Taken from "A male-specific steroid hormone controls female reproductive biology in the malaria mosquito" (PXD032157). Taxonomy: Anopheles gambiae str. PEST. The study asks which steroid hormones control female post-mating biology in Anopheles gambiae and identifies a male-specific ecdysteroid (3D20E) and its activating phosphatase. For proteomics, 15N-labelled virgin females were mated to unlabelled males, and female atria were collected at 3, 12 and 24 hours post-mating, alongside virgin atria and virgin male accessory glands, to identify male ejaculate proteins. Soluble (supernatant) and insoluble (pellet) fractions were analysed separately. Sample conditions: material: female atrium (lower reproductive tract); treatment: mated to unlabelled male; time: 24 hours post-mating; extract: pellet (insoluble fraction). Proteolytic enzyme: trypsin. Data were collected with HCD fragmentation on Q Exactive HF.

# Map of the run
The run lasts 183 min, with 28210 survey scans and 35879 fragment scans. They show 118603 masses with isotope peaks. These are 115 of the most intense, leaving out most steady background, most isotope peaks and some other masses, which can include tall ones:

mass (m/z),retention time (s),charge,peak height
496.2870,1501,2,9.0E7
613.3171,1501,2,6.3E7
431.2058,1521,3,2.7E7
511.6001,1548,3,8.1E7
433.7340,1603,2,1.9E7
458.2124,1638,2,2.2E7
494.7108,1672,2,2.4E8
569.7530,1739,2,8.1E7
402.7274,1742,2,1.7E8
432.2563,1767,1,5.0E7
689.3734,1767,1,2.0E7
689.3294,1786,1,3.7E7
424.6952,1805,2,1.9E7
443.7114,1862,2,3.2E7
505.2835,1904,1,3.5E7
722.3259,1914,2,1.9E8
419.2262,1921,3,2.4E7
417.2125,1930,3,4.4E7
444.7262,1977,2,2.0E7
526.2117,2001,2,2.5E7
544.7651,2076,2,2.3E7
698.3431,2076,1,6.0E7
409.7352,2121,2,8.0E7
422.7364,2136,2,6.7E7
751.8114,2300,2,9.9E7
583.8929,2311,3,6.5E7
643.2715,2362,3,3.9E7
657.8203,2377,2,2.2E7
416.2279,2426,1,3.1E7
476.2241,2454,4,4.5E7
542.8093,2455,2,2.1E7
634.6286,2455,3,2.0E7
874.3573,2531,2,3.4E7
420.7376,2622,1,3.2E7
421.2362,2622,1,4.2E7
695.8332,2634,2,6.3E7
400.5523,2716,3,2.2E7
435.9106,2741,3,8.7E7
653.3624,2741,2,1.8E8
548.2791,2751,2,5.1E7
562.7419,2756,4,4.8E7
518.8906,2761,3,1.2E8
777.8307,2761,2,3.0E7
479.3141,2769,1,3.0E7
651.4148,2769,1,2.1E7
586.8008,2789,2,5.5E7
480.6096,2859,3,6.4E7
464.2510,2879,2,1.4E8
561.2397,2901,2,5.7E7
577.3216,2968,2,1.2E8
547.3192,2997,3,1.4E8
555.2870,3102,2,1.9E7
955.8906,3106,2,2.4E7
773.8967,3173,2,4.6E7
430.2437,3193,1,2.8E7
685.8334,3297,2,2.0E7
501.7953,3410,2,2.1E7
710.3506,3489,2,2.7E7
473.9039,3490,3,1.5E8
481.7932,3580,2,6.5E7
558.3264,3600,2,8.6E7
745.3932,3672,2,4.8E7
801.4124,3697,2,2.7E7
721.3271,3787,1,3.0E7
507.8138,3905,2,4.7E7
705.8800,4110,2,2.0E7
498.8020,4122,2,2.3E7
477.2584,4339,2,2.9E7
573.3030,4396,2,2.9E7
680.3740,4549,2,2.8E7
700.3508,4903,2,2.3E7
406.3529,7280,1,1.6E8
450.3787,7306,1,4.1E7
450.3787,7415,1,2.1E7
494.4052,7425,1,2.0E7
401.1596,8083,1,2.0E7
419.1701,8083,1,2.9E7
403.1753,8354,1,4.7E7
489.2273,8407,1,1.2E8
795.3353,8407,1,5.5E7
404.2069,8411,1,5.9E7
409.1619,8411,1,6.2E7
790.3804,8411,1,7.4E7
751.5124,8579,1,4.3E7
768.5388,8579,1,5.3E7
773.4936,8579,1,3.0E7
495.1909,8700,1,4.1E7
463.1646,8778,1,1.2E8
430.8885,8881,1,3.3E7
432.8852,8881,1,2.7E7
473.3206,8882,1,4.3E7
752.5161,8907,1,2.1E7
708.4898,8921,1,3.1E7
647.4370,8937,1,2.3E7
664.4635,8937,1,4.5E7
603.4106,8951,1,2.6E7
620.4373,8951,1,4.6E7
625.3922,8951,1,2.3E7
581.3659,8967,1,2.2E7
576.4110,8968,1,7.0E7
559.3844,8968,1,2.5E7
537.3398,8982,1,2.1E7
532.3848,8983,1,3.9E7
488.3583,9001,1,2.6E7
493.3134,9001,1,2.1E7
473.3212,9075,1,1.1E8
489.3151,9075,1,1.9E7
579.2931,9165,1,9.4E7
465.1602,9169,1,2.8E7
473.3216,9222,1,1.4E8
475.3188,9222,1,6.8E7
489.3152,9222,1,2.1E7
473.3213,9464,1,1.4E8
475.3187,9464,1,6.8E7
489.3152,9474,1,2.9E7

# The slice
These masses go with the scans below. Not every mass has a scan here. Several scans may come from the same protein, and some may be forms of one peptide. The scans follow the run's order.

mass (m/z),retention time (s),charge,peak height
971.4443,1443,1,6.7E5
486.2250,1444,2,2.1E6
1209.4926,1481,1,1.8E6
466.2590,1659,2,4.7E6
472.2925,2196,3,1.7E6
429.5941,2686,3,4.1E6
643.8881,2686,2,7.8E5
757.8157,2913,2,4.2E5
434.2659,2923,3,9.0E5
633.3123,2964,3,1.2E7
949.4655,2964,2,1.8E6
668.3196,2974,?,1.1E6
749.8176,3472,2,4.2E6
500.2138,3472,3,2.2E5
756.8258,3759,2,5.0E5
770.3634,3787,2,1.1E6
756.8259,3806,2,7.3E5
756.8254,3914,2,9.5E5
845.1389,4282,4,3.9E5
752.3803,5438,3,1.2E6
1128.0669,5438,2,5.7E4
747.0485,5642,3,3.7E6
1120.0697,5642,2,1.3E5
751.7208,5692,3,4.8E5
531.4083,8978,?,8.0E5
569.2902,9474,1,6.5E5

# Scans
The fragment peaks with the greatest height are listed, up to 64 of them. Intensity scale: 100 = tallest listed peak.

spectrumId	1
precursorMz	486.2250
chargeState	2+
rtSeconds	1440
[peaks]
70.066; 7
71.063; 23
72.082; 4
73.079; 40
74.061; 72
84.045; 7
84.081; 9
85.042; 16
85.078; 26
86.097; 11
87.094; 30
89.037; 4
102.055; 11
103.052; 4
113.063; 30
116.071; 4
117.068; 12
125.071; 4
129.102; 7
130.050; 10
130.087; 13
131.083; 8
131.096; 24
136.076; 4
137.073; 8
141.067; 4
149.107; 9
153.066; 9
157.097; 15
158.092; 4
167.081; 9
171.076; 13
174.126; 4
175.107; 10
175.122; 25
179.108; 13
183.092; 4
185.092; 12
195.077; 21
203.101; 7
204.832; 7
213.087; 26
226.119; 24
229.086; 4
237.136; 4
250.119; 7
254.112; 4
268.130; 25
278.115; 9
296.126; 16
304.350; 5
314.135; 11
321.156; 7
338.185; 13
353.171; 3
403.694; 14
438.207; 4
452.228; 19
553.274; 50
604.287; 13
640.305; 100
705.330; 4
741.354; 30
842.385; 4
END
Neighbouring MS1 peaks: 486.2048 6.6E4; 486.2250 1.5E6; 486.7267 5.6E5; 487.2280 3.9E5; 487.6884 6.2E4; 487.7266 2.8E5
Rank 1: [Acetyl]-STTSTNYR
Chance of being right: 0.99
Source protein: Transglutaminase (AGAP009099, D2K8K8)
Peak identities: imm(T) = 74.06 | a1 = 102.06 | b1 = 130.05 | imm(Y) = 136.08 | y1-NH3 = 158.09 | y1 = 175.12 | a2 = 203.10 | b2-H2O = 213.09 | y4-H2O^2 = 268.13 | b3-H2O = 314.14 | y2-NH3 = 321.16 | y2 = 338.19 | y3 = 452.23 | y4 = 553.27 | y5 = 640.31 | y6 = 741.35

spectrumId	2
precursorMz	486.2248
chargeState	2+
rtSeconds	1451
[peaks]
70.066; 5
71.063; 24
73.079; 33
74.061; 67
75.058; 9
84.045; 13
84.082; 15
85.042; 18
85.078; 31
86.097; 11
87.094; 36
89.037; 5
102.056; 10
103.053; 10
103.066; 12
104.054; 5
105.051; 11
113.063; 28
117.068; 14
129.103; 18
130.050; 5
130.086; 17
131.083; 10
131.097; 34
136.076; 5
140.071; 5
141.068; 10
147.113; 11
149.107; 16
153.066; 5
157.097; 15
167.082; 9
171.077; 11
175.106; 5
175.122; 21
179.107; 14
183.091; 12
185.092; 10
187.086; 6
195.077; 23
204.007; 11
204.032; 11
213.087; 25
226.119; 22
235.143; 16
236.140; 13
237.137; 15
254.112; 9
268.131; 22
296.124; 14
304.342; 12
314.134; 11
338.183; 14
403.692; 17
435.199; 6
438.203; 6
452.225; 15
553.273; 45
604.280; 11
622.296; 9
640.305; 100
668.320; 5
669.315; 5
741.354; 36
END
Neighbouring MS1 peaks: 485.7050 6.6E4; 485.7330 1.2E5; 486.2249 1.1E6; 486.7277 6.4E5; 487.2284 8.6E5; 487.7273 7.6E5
The same precursor as scan 1 and at about the same time. Shared peaks include that scan's b1, y1, y2, y3, y4, y5 and y6.
Rank 1: [Acetyl]-STTSTNYR
Chance of being right: 0.99
Source protein: Transglutaminase (AGAP009099, D2K8K8)
Peak identities: imm(T) = 74.06 | a1 = 102.06 | b1 = 130.05 | imm(Y) = 136.08 | y1 = 175.12 | b2-H2O = 213.09 | b3-H2O = 314.13 | y2 = 338.18 | y3-NH3 = 435.20 | y3 = 452.23 | y4 = 553.27 | y5-H2O = 622.30 | y5 = 640.31 | y6 = 741.35

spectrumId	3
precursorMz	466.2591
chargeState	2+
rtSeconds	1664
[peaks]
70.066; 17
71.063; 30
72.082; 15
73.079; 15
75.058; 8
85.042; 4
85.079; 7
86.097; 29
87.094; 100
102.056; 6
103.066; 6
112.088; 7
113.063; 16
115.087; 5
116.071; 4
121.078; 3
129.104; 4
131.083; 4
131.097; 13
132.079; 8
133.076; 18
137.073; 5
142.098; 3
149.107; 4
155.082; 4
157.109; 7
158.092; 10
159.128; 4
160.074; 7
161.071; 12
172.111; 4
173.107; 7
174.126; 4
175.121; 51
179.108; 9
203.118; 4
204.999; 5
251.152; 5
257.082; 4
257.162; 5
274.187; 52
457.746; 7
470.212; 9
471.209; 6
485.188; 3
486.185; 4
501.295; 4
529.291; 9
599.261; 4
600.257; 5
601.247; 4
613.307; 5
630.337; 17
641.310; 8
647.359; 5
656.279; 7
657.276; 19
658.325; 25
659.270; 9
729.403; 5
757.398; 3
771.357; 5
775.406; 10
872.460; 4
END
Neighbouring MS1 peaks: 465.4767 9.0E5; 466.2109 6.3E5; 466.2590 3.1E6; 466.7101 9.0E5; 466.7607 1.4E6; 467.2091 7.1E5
Rank 1: RGAPFEVR
Chance of being right: 0.98
Source protein: Transglutaminase (AGAP009099, D2K8K8)
Peak identities: imm(P) = 70.07 | imm(V) = 72.08 | imm(E) = 102.06 | imm(R-NH3) = 112.09 | y1-H2O = 157.11 | y1-NH3 = 158.09 | y1 = 175.12 | y2-NH3 = 257.16 | y2 = 274.19 | precursor-NH3^2 = 457.75 | a5 = 501.30 | b5 = 529.29 | y5-NH3 = 630.34 | b6-NH3 = 641.31 | y5 = 647.36 | b6 = 658.33 | a7 = 729.40 | b7 = 757.40 | y7 = 775.41

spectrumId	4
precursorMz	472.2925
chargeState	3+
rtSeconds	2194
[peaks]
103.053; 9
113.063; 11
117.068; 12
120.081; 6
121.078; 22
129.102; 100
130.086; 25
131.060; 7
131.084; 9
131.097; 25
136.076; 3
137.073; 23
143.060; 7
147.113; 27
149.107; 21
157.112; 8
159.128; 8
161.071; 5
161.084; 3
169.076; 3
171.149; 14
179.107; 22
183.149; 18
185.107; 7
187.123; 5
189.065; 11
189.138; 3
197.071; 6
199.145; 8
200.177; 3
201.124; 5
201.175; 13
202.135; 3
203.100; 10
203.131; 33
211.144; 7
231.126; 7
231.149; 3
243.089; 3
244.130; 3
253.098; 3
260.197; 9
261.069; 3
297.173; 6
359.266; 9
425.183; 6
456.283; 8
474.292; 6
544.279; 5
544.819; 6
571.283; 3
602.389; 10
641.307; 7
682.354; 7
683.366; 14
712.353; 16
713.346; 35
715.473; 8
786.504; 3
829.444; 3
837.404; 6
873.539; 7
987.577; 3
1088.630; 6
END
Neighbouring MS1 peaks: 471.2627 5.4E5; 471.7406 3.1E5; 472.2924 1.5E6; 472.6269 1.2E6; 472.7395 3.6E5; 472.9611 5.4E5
Rank 1: KVVTNSAIKDVLK
Chance of being right: 0.99
Source protein: Transglutaminase (AGAP009099, D2K8K8)
Peak identities: y1-H2O = 129.10 | y1-NH3 = 130.09 | y1 = 147.11 | a2 = 200.18 | b2-NH3 = 211.14 | y2 = 260.20 | y3 = 359.27 | y4-H2O = 456.28 | y4 = 474.29 | y10^2 = 544.82 | y5 = 602.39 | b7-NH3 = 683.37 | y6 = 715.47 | y7 = 786.50 | y8 = 873.54 | y9 = 987.58 | y10 = 1088.63

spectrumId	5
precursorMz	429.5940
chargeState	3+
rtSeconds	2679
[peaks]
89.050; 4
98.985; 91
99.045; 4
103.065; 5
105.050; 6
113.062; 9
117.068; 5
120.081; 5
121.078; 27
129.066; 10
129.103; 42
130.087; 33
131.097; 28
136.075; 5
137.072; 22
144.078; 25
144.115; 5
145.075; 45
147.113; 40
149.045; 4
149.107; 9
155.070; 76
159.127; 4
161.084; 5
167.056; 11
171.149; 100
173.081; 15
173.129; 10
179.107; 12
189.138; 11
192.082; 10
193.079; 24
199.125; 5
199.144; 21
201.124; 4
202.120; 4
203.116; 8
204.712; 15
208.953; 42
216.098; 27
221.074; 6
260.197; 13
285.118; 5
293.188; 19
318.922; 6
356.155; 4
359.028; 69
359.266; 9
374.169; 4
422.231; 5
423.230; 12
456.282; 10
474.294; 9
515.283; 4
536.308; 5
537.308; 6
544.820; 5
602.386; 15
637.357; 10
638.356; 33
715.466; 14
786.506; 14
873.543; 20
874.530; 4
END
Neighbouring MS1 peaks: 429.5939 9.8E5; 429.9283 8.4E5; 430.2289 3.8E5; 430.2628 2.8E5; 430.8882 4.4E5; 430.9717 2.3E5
Compared with scan 4, the neutral mass is about 128.10 Da lighter. Recurring here: that scan's y2, y3, y4, y5, y6, y7, y8 and y10^2.
Rank 1: VVTNSAIKDVLK
Chance of being right: 0.99
Source protein: Transglutaminase (AGAP009099, D2K8K8)
Peak identities: y1-H2O = 129.10 | y1-NH3 = 130.09 | y1 = 147.11 | a2 = 171.15 | b2 = 199.14 | y2 = 260.20 | y3 = 359.27 | int. TNSA = 374.17 | y4-H2O = 456.28 | y4 = 474.29 | y10-NH3^2 = 536.31 | y10^2 = 544.82 | y5 = 602.39 | y6 = 715.47 | y7 = 786.51 | y8 = 873.54

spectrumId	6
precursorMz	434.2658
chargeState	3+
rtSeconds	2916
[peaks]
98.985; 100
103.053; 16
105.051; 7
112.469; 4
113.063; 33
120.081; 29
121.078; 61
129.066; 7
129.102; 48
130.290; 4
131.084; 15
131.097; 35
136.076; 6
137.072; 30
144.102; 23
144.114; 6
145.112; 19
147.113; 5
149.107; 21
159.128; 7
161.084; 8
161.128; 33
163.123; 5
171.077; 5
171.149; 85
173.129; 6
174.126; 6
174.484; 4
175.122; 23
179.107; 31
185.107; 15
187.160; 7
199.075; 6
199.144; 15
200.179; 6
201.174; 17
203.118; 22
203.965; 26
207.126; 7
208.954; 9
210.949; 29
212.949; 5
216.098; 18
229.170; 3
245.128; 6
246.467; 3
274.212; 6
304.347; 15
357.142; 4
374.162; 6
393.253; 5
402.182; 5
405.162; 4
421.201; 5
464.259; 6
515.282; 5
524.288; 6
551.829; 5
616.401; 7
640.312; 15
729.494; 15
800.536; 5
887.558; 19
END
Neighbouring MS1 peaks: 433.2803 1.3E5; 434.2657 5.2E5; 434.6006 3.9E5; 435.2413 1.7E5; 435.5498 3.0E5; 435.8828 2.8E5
Rank 1: VVTNSAIKD[Methyl]VLK
Chance of being right: 0.40
Not ruled out: VVTNSAIKDVLK[Methyl] (confidence 0.15); VVTNSAIK[Methyl]DVLK (confidence 0.10)
Localization is not certain.
Source protein: Transglutaminase (AGAP009099, D2K8K8), if the peptide is right
Peak identities for the first candidate: y1-H2O = 129.10 | y1 = 147.11 | a2 = 171.15 | b2 = 199.14 | y10^2 = 551.83 | y5 = 616.40 | y6 = 729.49 | y7 = 800.54 | y8 = 887.56

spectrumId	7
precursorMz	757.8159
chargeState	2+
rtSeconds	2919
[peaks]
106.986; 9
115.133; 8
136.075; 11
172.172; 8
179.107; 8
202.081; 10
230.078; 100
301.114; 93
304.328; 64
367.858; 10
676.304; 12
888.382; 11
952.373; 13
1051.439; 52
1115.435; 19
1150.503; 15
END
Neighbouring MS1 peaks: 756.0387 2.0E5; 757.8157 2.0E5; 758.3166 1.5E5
Rank 1: NDAVYM[Oxidation]EDEAWR
Chance of being right: 0.90
Source protein: Transglutaminase (AGAP009099, D2K8K8)
Peak identities: imm(Y) = 136.08 | a2 = 202.08 | b2 = 230.08 | b3 = 301.11 | y5 = 676.30 | y7-CH4SO = 888.38 | y7 = 952.37 | y8-CH4SO = 1051.44 | y8 = 1115.44

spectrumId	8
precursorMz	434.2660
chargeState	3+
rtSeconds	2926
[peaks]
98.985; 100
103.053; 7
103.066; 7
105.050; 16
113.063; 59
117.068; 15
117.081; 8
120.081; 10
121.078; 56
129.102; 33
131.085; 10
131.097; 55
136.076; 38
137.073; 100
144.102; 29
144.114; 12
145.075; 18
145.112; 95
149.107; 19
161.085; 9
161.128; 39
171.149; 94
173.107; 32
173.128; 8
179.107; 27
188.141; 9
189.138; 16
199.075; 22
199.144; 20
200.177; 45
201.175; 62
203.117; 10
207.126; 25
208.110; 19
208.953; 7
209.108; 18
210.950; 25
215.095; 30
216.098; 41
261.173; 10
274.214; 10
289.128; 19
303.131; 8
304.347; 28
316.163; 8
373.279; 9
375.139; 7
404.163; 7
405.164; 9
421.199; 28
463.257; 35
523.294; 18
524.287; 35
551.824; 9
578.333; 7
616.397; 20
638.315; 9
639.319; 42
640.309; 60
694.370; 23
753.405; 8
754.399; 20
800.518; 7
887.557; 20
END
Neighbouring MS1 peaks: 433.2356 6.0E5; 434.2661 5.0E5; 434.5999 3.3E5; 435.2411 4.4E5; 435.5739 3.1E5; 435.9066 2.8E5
Rank 1: no reliable match

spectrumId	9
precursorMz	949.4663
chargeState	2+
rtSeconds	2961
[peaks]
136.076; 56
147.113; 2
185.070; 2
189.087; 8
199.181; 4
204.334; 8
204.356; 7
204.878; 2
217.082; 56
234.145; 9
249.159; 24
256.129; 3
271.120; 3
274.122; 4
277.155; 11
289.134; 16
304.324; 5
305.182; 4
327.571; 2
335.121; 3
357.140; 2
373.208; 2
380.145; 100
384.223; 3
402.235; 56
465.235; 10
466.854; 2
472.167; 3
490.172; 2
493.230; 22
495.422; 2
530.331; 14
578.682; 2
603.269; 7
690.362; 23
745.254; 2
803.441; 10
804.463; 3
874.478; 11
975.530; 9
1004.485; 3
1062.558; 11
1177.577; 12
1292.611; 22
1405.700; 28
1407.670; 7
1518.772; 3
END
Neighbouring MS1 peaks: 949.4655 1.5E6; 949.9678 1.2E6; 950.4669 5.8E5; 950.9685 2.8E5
Rank 1: SEYILDDSTAIC[Carbamidomethyl]KPASK
Chance of being right: 0.99
Source protein: Transglutaminase (AGAP009099, D2K8K8)
Peak identities: imm(Y) = 136.08 | y1 = 147.11 | a2 = 189.09 | b2 = 217.08 | y2 = 234.15 | int. YI-CO = 249.16 | int. PAS = 256.13 | int. IC[Carbamidomethyl] = 274.12 | int. YI = 277.16 | int. C[Carbamidomethyl]K = 289.13 | y3 = 305.18 | int. STAI = 373.21 | b3 = 380.15 | y4-H2O = 384.22 | y4 = 402.24 | a4 = 465.24 | b4 = 493.23 | y5 = 530.33 | y6 = 690.36 | y7 = 803.44 | y8 = 874.48 | y9 = 975.53 | y10 = 1062.56 | y11 = 1177.58 | y12 = 1292.61 | y13 = 1405.70 | y14 = 1518.77

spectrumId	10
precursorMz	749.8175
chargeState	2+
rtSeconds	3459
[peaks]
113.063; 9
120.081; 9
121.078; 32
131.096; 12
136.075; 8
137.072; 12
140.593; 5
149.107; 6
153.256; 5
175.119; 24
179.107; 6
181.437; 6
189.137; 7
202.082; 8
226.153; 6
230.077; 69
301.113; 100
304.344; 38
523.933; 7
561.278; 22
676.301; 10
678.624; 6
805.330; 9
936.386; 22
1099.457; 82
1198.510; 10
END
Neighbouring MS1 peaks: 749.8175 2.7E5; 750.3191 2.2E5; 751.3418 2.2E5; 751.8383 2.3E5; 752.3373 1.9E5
Compared with scan 7, this peptide measures about 16.00 Da lighter. Shared peaks include scan 7's b2, b3 and y5. Moved by the same mass: that scan's y7 to 936.39, y8 to 1099.46.
Rank 1: NDAVYMEDEAWR
Chance of being right: 0.99
Source protein: Transglutaminase (AGAP009099, D2K8K8)
Peak identities: imm(Y) = 136.08 | y1 = 175.12 | a2 = 202.08 | b2 = 230.08 | b3 = 301.11 | y4 = 561.28 | y5 = 676.30 | b7-H2O = 805.33 | y7 = 936.39 | y8 = 1099.46 | y9 = 1198.51

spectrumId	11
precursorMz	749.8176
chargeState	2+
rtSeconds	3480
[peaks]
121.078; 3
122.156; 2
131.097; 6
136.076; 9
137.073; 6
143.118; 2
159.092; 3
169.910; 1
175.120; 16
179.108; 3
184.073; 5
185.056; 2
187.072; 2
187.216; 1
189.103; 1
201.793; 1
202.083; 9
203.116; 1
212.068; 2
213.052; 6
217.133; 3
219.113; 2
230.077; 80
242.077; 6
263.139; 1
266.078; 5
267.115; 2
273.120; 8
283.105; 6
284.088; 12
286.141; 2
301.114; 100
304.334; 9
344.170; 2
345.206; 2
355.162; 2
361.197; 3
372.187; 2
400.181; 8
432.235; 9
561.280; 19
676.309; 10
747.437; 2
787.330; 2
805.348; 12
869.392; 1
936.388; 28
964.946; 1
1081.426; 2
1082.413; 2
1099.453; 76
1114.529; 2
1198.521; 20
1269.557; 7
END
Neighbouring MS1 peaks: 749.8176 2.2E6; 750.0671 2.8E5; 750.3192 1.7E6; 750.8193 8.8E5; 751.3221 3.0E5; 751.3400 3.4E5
Same precursor as scan 10 and at about the same time. Shared peaks include scan 10's b2, b3, y1, y4, y5, y7, y8 and y9.
Rank 1: NDAVYMEDEAWR
Chance of being right: 0.99
Source protein: Transglutaminase (AGAP009099, D2K8K8)
Peak identities: imm(Y) = 136.08 | imm(W) = 159.09 | y1 = 175.12 | int. DA = 187.07 | a2 = 202.08 | b2-H2O = 212.07 | b2-NH3 = 213.05 | b2 = 230.08 | int. VY = 263.14 | a3 = 273.12 | b3-H2O = 283.11 | b3-NH3 = 284.09 | int. DAV = 286.14 | b3 = 301.11 | y2-NH3 = 344.17 | y2 = 361.20 | a4 = 372.19 | b4 = 400.18 | y3 = 432.24 | y4 = 561.28 | y5 = 676.31 | y6-H2O = 787.33 | y6 = 805.35 | y7 = 936.39 | y8 = 1099.45 | y9 = 1198.52 | y10 = 1269.56

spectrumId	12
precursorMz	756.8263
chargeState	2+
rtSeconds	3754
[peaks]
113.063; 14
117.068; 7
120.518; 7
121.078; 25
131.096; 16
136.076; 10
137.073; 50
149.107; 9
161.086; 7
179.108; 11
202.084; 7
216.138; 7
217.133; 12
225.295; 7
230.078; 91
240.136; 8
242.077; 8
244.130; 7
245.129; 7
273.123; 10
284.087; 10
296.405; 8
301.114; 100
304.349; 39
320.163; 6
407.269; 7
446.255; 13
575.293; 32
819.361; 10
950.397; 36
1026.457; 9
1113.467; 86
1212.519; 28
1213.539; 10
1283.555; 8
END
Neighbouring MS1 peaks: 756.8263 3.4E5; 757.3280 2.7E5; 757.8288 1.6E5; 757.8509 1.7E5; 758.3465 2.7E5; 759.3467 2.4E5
Rank 1: NDAVYMEDE[Methyl]AWR
Chance of being right: 0.45
Not ruled out: NDAVYMEDEAWR[Methyl] (confidence 0.40)
Localization is not certain.
Source protein: Transglutaminase (AGAP009099, D2K8K8)
Peak identities for the first candidate: imm(Y) = 136.08 | a2 = 202.08 | b2 = 230.08 | a3 = 273.12 | b3-NH3 = 284.09 | b3 = 301.11 | y4 = 575.29 | y6 = 819.36 | y7 = 950.40 | y8 = 1113.47 | y9 = 1212.52 | y10 = 1283.56

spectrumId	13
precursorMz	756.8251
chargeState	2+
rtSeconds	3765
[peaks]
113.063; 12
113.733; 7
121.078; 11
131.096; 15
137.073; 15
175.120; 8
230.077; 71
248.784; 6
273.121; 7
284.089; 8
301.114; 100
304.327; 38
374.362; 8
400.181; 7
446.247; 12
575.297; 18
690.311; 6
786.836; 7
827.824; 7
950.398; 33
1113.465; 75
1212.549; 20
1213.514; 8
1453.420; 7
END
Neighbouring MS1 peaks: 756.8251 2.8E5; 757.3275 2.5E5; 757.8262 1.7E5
Compared with scan 11, the neutral mass is about 14.02 Da heavier. Shared peaks include that scan's b2, b3, b4 and y1. Moved by the same mass: scan 11's y4 to 575.30, y5 to 690.31, y7 to 950.40, y8 to 1113.47, y9 to 1212.55.
Rank 1: NDAVYMEDE[Methyl]AWR
Chance of being right: 0.75
Not ruled out: NDAVYMEDEAWR[Methyl] (confidence 0.10)
Localization is not certain.
Source protein: Transglutaminase (AGAP009099, D2K8K8)
Peak identities for the first candidate: y1 = 175.12 | b2 = 230.08 | a3 = 273.12 | b3-NH3 = 284.09 | b3 = 301.11 | b4 = 400.18 | y4 = 575.30 | y5 = 690.31 | y7 = 950.40 | y8 = 1113.47 | y9 = 1212.55

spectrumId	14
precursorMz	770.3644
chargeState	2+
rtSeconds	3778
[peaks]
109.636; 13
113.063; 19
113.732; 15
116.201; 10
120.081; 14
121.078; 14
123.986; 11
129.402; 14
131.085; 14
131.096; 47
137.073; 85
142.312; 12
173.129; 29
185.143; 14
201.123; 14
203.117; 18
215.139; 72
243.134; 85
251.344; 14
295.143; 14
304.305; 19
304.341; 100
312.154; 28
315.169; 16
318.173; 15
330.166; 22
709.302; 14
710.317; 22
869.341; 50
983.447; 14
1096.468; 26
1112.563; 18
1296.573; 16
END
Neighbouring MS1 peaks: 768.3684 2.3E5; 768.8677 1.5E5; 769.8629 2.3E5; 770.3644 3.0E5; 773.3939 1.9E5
Rank 1: IESINLC[Carbamidomethyl]FDENGK as its M+1 isotope
Chance of being right: 0.99
Source protein: Transglutaminase (AGAP009099, D2K8K8)
Peak identities: imm(F) = 120.08 | a2 = 215.14 | b2 = 243.13 | b3-H2O = 312.15 | y3 = 318.17 | b3 = 330.17 | y6 = 709.30 | y7 = 869.34 | y9 = 1096.47 | y11 = 1296.57

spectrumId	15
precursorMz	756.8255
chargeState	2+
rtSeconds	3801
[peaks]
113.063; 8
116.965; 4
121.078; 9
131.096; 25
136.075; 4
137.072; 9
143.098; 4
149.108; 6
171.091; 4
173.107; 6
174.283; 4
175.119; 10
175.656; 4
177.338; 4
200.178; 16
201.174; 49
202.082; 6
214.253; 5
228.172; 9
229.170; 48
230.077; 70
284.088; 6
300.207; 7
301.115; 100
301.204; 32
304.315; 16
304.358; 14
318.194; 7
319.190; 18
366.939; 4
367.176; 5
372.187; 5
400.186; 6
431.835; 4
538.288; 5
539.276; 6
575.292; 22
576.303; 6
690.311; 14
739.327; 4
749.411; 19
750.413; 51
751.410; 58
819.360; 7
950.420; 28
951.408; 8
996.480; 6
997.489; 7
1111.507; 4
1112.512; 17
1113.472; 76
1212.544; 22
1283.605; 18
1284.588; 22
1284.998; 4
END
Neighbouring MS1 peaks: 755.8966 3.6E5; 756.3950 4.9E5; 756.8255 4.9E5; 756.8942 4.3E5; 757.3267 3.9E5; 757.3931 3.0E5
Against scan 11, the neutral mass is about 14.02 Da heavier. Shared peaks include that scan's b2, b3, b4 and y1. Moved by the same mass: that scan's y4 to 575.29, y5 to 690.31, y6 to 819.36, y7 to 950.42, y8 to 1113.47.
Rank 1: NDAVYMEDE[Methyl]AWR
Chance of being right: 0.85
Source protein: Transglutaminase (AGAP009099, D2K8K8)
Peak identities: imm(Y) = 136.08 | y1 = 175.12 | a2 = 202.08 | b2 = 230.08 | b3-NH3 = 284.09 | b3 = 301.12 | a4 = 372.19 | b4 = 400.19 | y4 = 575.29 | y5 = 690.31 | y6 = 819.36 | y7 = 950.42 | y8 = 1113.47 | y9 = 1212.54

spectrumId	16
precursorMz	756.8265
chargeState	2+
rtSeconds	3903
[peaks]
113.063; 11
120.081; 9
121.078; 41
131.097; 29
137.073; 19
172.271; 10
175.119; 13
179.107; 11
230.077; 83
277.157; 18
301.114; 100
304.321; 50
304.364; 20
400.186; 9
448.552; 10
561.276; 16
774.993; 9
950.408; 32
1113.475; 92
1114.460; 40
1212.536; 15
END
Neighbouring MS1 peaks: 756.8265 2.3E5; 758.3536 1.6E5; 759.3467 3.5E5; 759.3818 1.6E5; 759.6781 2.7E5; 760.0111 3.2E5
The same precursor as scan 15, but 2 min later. A modification may sit on another residue here, which would move the fragments between the two sites. Recurring here: scan 15's b2, b3, b4, y1, y7, y8 and y9.
Rank 1: NDAVYME[Methyl]DEAWR
Chance of being right: 0.60
Not ruled out: NDAVYMED[Methyl]EAWR (confidence 0.25)
Localization is not certain.
Source protein: Transglutaminase (AGAP009099, D2K8K8)
Peak identities for the first candidate: y1 = 175.12 | b2 = 230.08 | b3 = 301.11 | b4 = 400.19 | y4 = 561.28 | y7 = 950.41 | y8 = 1113.48 | y9 = 1212.54

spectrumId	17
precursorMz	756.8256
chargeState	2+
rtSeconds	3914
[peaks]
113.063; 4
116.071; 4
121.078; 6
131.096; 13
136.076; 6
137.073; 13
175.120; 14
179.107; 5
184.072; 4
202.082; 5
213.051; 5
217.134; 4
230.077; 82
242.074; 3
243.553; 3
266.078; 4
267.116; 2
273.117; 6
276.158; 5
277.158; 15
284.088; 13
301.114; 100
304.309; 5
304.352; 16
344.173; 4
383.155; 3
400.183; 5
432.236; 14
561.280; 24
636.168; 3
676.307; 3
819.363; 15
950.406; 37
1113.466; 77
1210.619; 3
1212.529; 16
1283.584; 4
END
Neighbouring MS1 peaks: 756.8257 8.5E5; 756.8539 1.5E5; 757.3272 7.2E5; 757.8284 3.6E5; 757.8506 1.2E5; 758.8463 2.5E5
The same precursor as scan 15, but 2 min later. A modification may sit on another residue here, which would move the fragments between the two sites. The peaks in common include that scan's b2, b3, b4, y1, y6, y7, y8 and y9.
Rank 1: NDAVYME[Methyl]DEAWR
Chance of being right: 0.90
Source protein: Transglutaminase (AGAP009099, D2K8K8)
Peak identities: imm(Y) = 136.08 | y1 = 175.12 | a2 = 202.08 | b2-NH3 = 213.05 | b2 = 230.08 | a3 = 273.12 | b3-NH3 = 284.09 | b3 = 301.11 | y2-NH3 = 344.17 | b4-NH3 = 383.16 | b4 = 400.18 | y3 = 432.24 | y4 = 561.28 | y5 = 676.31 | y6 = 819.36 | y7 = 950.41 | y8 = 1113.47 | y9 = 1212.53 | y10 = 1283.58

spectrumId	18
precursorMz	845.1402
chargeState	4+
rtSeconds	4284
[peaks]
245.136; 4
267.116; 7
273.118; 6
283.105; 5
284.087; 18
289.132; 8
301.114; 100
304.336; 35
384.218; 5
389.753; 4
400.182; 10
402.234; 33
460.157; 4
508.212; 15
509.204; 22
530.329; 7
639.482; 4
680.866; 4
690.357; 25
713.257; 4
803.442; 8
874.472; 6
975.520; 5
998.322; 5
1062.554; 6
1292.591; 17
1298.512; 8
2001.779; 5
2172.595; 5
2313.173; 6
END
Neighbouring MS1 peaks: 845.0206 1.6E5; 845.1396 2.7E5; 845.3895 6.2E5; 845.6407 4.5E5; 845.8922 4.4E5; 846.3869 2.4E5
Against scan 9, the neutral mass is about 1479.61 Da heavier. The peaks in common include scan 9's y4, y5, y6, y7, y8, y9, y10 and y12.
Rank 1: NDAVYMEDEAWRSEYILDDSTAIC[Carbamidomethyl]KPASK
Chance of being right: 0.90
Source protein: Transglutaminase (AGAP009099, D2K8K8)
Peak identities: a3 = 273.12 | b3-H2O = 283.11 | b3-NH3 = 284.09 | int. C[Carbamidomethyl]K = 289.13 | b3 = 301.11 | y4-H2O = 384.22 | b4 = 400.18 | y4 = 402.23 | y5 = 530.33 | y6 = 690.36 | y7 = 803.44 | y8 = 874.47 | y9 = 975.52 | y10 = 1062.55 | y12 = 1292.59

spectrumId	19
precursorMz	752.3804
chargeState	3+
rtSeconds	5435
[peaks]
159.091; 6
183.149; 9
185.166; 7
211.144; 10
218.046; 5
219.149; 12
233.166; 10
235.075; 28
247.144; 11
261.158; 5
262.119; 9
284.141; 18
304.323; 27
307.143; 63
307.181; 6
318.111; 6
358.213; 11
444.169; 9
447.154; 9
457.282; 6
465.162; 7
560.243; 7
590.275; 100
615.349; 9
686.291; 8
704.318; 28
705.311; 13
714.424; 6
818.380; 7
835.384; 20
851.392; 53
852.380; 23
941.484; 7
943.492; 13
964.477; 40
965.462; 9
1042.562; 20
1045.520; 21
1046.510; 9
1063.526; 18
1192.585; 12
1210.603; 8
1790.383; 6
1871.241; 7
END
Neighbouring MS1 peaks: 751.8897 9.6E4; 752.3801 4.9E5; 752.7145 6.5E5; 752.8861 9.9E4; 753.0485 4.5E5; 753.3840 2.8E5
Rank 1: SM[Oxidation]TEIKEPLFVLFNPWC[Carbamidomethyl]K
Chance of being right: 0.99
Source protein: Transglutaminase (AGAP009099, D2K8K8)
Peak identities: imm(W) = 159.09 | int. PL-CO = 183.15 | int. PL = 211.14 | int. FV-CO = 219.15 | int. LF-CO = 233.17 | b2 = 235.08 | int. FV = 247.14 | int. LF = 261.16 | int. FN = 262.12 | int. PW = 284.14 | y2 = 307.14 | b3-H2O = 318.11 | int. PLF = 358.21 | int. PWC[Carbamidomethyl] = 444.17 | b4-H2O = 447.15 | int. PLFV = 457.28 | b4 = 465.16 | b5-H2O = 560.24 | y4 = 590.28 | y5 = 704.32 | b7 = 835.38 | y6 = 851.39 | y7 = 964.48 | b9 = 1045.52 | y8-NH3 = 1046.51 | y8 = 1063.53 | b10 = 1192.59 | y9 = 1210.60

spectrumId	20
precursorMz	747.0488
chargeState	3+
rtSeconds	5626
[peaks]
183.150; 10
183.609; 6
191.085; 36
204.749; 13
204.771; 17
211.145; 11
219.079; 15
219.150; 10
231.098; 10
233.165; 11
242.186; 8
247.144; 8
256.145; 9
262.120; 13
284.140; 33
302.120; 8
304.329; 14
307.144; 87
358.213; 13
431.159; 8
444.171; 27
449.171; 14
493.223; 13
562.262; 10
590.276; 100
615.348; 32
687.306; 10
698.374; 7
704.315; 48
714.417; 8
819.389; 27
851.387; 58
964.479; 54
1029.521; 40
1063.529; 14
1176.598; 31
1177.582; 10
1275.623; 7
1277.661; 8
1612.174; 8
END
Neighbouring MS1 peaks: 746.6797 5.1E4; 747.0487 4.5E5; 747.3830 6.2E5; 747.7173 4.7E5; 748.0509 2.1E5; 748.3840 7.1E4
Compared with scan 19, the neutral mass is about 15.99 Da lighter. Recurring here: that scan's y2, y4, y5, y6, y7 and y8. Shifted by that mass: scan 19's b2 to 219.08, b4 to 449.17, b7 to 819.39, b9 to 1029.52, b10 to 1176.60.
Rank 1: SMTEIKEPLFVLFNPWC[Carbamidomethyl]K
Chance of being right: 0.99
Source protein: Transglutaminase (AGAP009099, D2K8K8)
Peak identities: int. PL-CO = 183.15 | a2 = 191.09 | int. PL = 211.15 | b2 = 219.08 | int. FV-CO = 219.15 | int. TE = 231.10 | int. IK = 242.19 | int. FV = 247.14 | int. PW-CO = 256.15 | int. FN = 262.12 | int. PW = 284.14 | b3-H2O = 302.12 | y2 = 307.14 | int. PLF = 358.21 | b4-H2O = 431.16 | int. PWC[Carbamidomethyl] = 444.17 | b4 = 449.17 | y3 = 493.22 | b5 = 562.26 | y4 = 590.28 | y5 = 704.32 | b7 = 819.39 | y6 = 851.39 | y7 = 964.48 | b9 = 1029.52 | y8 = 1063.53 | b10 = 1176.60

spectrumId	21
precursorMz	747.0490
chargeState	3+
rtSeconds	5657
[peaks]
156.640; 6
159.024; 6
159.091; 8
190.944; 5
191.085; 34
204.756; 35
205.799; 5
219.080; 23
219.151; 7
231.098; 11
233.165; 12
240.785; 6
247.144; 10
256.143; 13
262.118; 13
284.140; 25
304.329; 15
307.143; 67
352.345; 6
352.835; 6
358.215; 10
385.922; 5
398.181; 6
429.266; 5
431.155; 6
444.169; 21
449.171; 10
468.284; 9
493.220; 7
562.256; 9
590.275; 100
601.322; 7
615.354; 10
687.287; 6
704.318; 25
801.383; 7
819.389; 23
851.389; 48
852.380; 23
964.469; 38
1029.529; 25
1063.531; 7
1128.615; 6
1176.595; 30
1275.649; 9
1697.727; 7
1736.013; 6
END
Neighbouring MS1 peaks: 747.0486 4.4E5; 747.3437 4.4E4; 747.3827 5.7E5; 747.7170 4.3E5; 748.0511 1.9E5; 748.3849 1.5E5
The same precursor as scan 20. The peaks in common include scan 20's b10, y2, y3, y4, y5, y6, y7 and y8.
Rank 1: SMTEIKEPLFVLFNPWC[Carbamidomethyl]K
Chance of being right: 0.99
Source protein: Transglutaminase (AGAP009099, D2K8K8)
Peak identities: imm(W) = 159.09 | a2 = 191.09 | b2 = 219.08 | int. FV-CO = 219.15 | int. TE = 231.10 | int. FV = 247.14 | int. PW-CO = 256.14 | int. FN = 262.12 | int. PW = 284.14 | y2 = 307.14 | int. PLF = 358.22 | int. NPW = 398.18 | b4-H2O = 431.16 | int. PWC[Carbamidomethyl] = 444.17 | b4 = 449.17 | int. IKEP = 468.28 | y3 = 493.22 | b5 = 562.26 | y4 = 590.28 | y5-NH3 = 687.29 | y5 = 704.32 | b7-H2O = 801.38 | b7 = 819.39 | y6 = 851.39 | y7 = 964.47 | b9 = 1029.53 | y8 = 1063.53 | b10 = 1176.60 | b11 = 1275.65

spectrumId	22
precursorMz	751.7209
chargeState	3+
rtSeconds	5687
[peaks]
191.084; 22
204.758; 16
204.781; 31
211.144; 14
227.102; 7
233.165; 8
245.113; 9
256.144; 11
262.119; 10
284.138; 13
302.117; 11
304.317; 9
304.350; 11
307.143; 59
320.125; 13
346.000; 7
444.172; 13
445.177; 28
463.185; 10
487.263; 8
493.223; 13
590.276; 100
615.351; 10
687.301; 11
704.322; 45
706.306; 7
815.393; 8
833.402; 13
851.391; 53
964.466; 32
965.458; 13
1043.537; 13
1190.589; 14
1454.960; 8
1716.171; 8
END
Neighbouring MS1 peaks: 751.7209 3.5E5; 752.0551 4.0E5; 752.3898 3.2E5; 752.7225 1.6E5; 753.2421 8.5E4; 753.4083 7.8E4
Relative to scan 21, this peptide measures about 14.02 Da heavier. Shared peaks include that scan's y2, y3, y4, y5, y6 and y7. Shifted by that mass: that scan's b4 to 463.19, b7 to 833.40, b9 to 1043.54, b10 to 1190.59.
Rank 1: SMTE[Methyl]IKEPLFVLFNPWC[Carbamidomethyl]K
Chance of being right: 0.90
Source protein: Transglutaminase (AGAP009099, D2K8K8)
Peak identities: a2 = 191.08 | int. PL = 211.14 | int. EP = 227.10 | int. TE[Methyl] = 245.11 | int. PW-CO = 256.14 | int. FN = 262.12 | int. PW = 284.14 | b3-H2O = 302.12 | y2 = 307.14 | b3 = 320.13 | int. PWC[Carbamidomethyl] = 444.17 | b4-H2O = 445.18 | b4 = 463.19 | y3 = 493.22 | y4 = 590.28 | y5-NH3 = 687.30 | y5 = 704.32 | b7-H2O = 815.39 | b7 = 833.40 | y6 = 851.39 | y7 = 964.47 | b9 = 1043.54 | b10 = 1190.59

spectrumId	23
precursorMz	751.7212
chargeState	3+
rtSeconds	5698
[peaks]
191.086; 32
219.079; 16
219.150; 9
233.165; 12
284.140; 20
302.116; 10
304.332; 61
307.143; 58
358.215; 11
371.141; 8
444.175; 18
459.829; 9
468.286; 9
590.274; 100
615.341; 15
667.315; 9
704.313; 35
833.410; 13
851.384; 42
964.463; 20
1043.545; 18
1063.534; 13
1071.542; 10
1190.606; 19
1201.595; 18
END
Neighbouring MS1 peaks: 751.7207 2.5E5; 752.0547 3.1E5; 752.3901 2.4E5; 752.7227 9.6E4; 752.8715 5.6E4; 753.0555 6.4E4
Rank 1: SMTE[Methyl]IKEPLFVLFNPWC[Carbamidomethyl]K
Chance of being right: 0.45
Not ruled out: SMTEIKE[Methyl]PLFVLFNPWC[Carbamidomethyl]K (confidence 0.40)
Localization is not certain.
Source protein: Transglutaminase (AGAP009099, D2K8K8)
Peak identities for the first candidate: a2 = 191.09 | b2 = 219.08 | int. PW = 284.14 | b3-H2O = 302.12 | y2 = 307.14 | y4 = 590.27 | y5 = 704.31 | b7 = 833.41 | y6 = 851.38 | y7 = 964.46 | b9 = 1043.55 | y8 = 1063.53 | b10 = 1190.61

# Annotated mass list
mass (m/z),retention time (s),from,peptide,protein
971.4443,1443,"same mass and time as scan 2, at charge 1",[Acetyl]-STTSTNYR,Transglutaminase (D2K8K8)
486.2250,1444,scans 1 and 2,[Acetyl]-STTSTNYR,Transglutaminase (D2K8K8)
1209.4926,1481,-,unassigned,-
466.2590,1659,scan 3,RGAPFEVR,Transglutaminase (D2K8K8)
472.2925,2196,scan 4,KVVTNSAIKDVLK,Transglutaminase (D2K8K8)
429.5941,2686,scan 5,VVTNSAIKDVLK,Transglutaminase (D2K8K8)
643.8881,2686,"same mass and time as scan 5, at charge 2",VVTNSAIKDVLK,Transglutaminase (D2K8K8)
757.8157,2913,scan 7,NDAVYM[Oxidation]EDEAWR,Transglutaminase (D2K8K8)
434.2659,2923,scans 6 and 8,VVTNSAIKD[Methyl]VLK (only a guess),"Transglutaminase (D2K8K8), if the peptide is right"
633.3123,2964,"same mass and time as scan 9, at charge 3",SEYILDDSTAIC[Carbamidomethyl]KPASK,Transglutaminase (D2K8K8)
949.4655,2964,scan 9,SEYILDDSTAIC[Carbamidomethyl]KPASK,Transglutaminase (D2K8K8)
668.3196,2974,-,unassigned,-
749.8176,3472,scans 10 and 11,NDAVYMEDEAWR,Transglutaminase (D2K8K8)
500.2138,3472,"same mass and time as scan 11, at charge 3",NDAVYMEDEAWR,Transglutaminase (D2K8K8)
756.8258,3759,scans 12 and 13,NDAVYMEDE[Methyl]AWR (site uncertain),Transglutaminase (D2K8K8)
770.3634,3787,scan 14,IESINLC[Carbamidomethyl]FDENGK as its M+1 isotope,Transglutaminase (D2K8K8)
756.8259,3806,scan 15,NDAVYMEDE[Methyl]AWR,Transglutaminase (D2K8K8)
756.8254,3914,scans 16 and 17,NDAVYME[Methyl]DEAWR,Transglutaminase (D2K8K8)
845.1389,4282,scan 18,NDAVYMEDEAWRSEYILDDSTAIC[Carbamidomethyl]KPASK,Transglutaminase (D2K8K8)
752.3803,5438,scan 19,SM[Oxidation]TEIKEPLFVLFNPWC[Carbamidomethyl]K,Transglutaminase (D2K8K8)
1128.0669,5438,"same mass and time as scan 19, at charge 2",SM[Oxidation]TEIKEPLFVLFNPWC[Carbamidomethyl]K,Transglutaminase (D2K8K8)
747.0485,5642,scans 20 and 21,SMTEIKEPLFVLFNPWC[Carbamidomethyl]K,Transglutaminase (D2K8K8)
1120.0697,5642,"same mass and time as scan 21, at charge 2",SMTEIKEPLFVLFNPWC[Carbamidomethyl]K,Transglutaminase (D2K8K8)
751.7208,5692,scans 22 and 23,SMTE[Methyl]IKEPLFVLFNPWC[Carbamidomethyl]K,Transglutaminase (D2K8K8)
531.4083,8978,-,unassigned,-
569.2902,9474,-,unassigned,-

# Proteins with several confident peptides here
- Scans 1, 2, 3, 4, 5, 7, 9, 10, 11, 12, 13, 14, 15, 16, 17, 18, 19, 20, 21, 22 and 23: 9 peptides of Transglutaminase (AGAP009099, D2K8K8). These scans cover residues 2-9, 15-40, 66-73 and 179-225 of its 748 residues. Scan 6 may belong here too.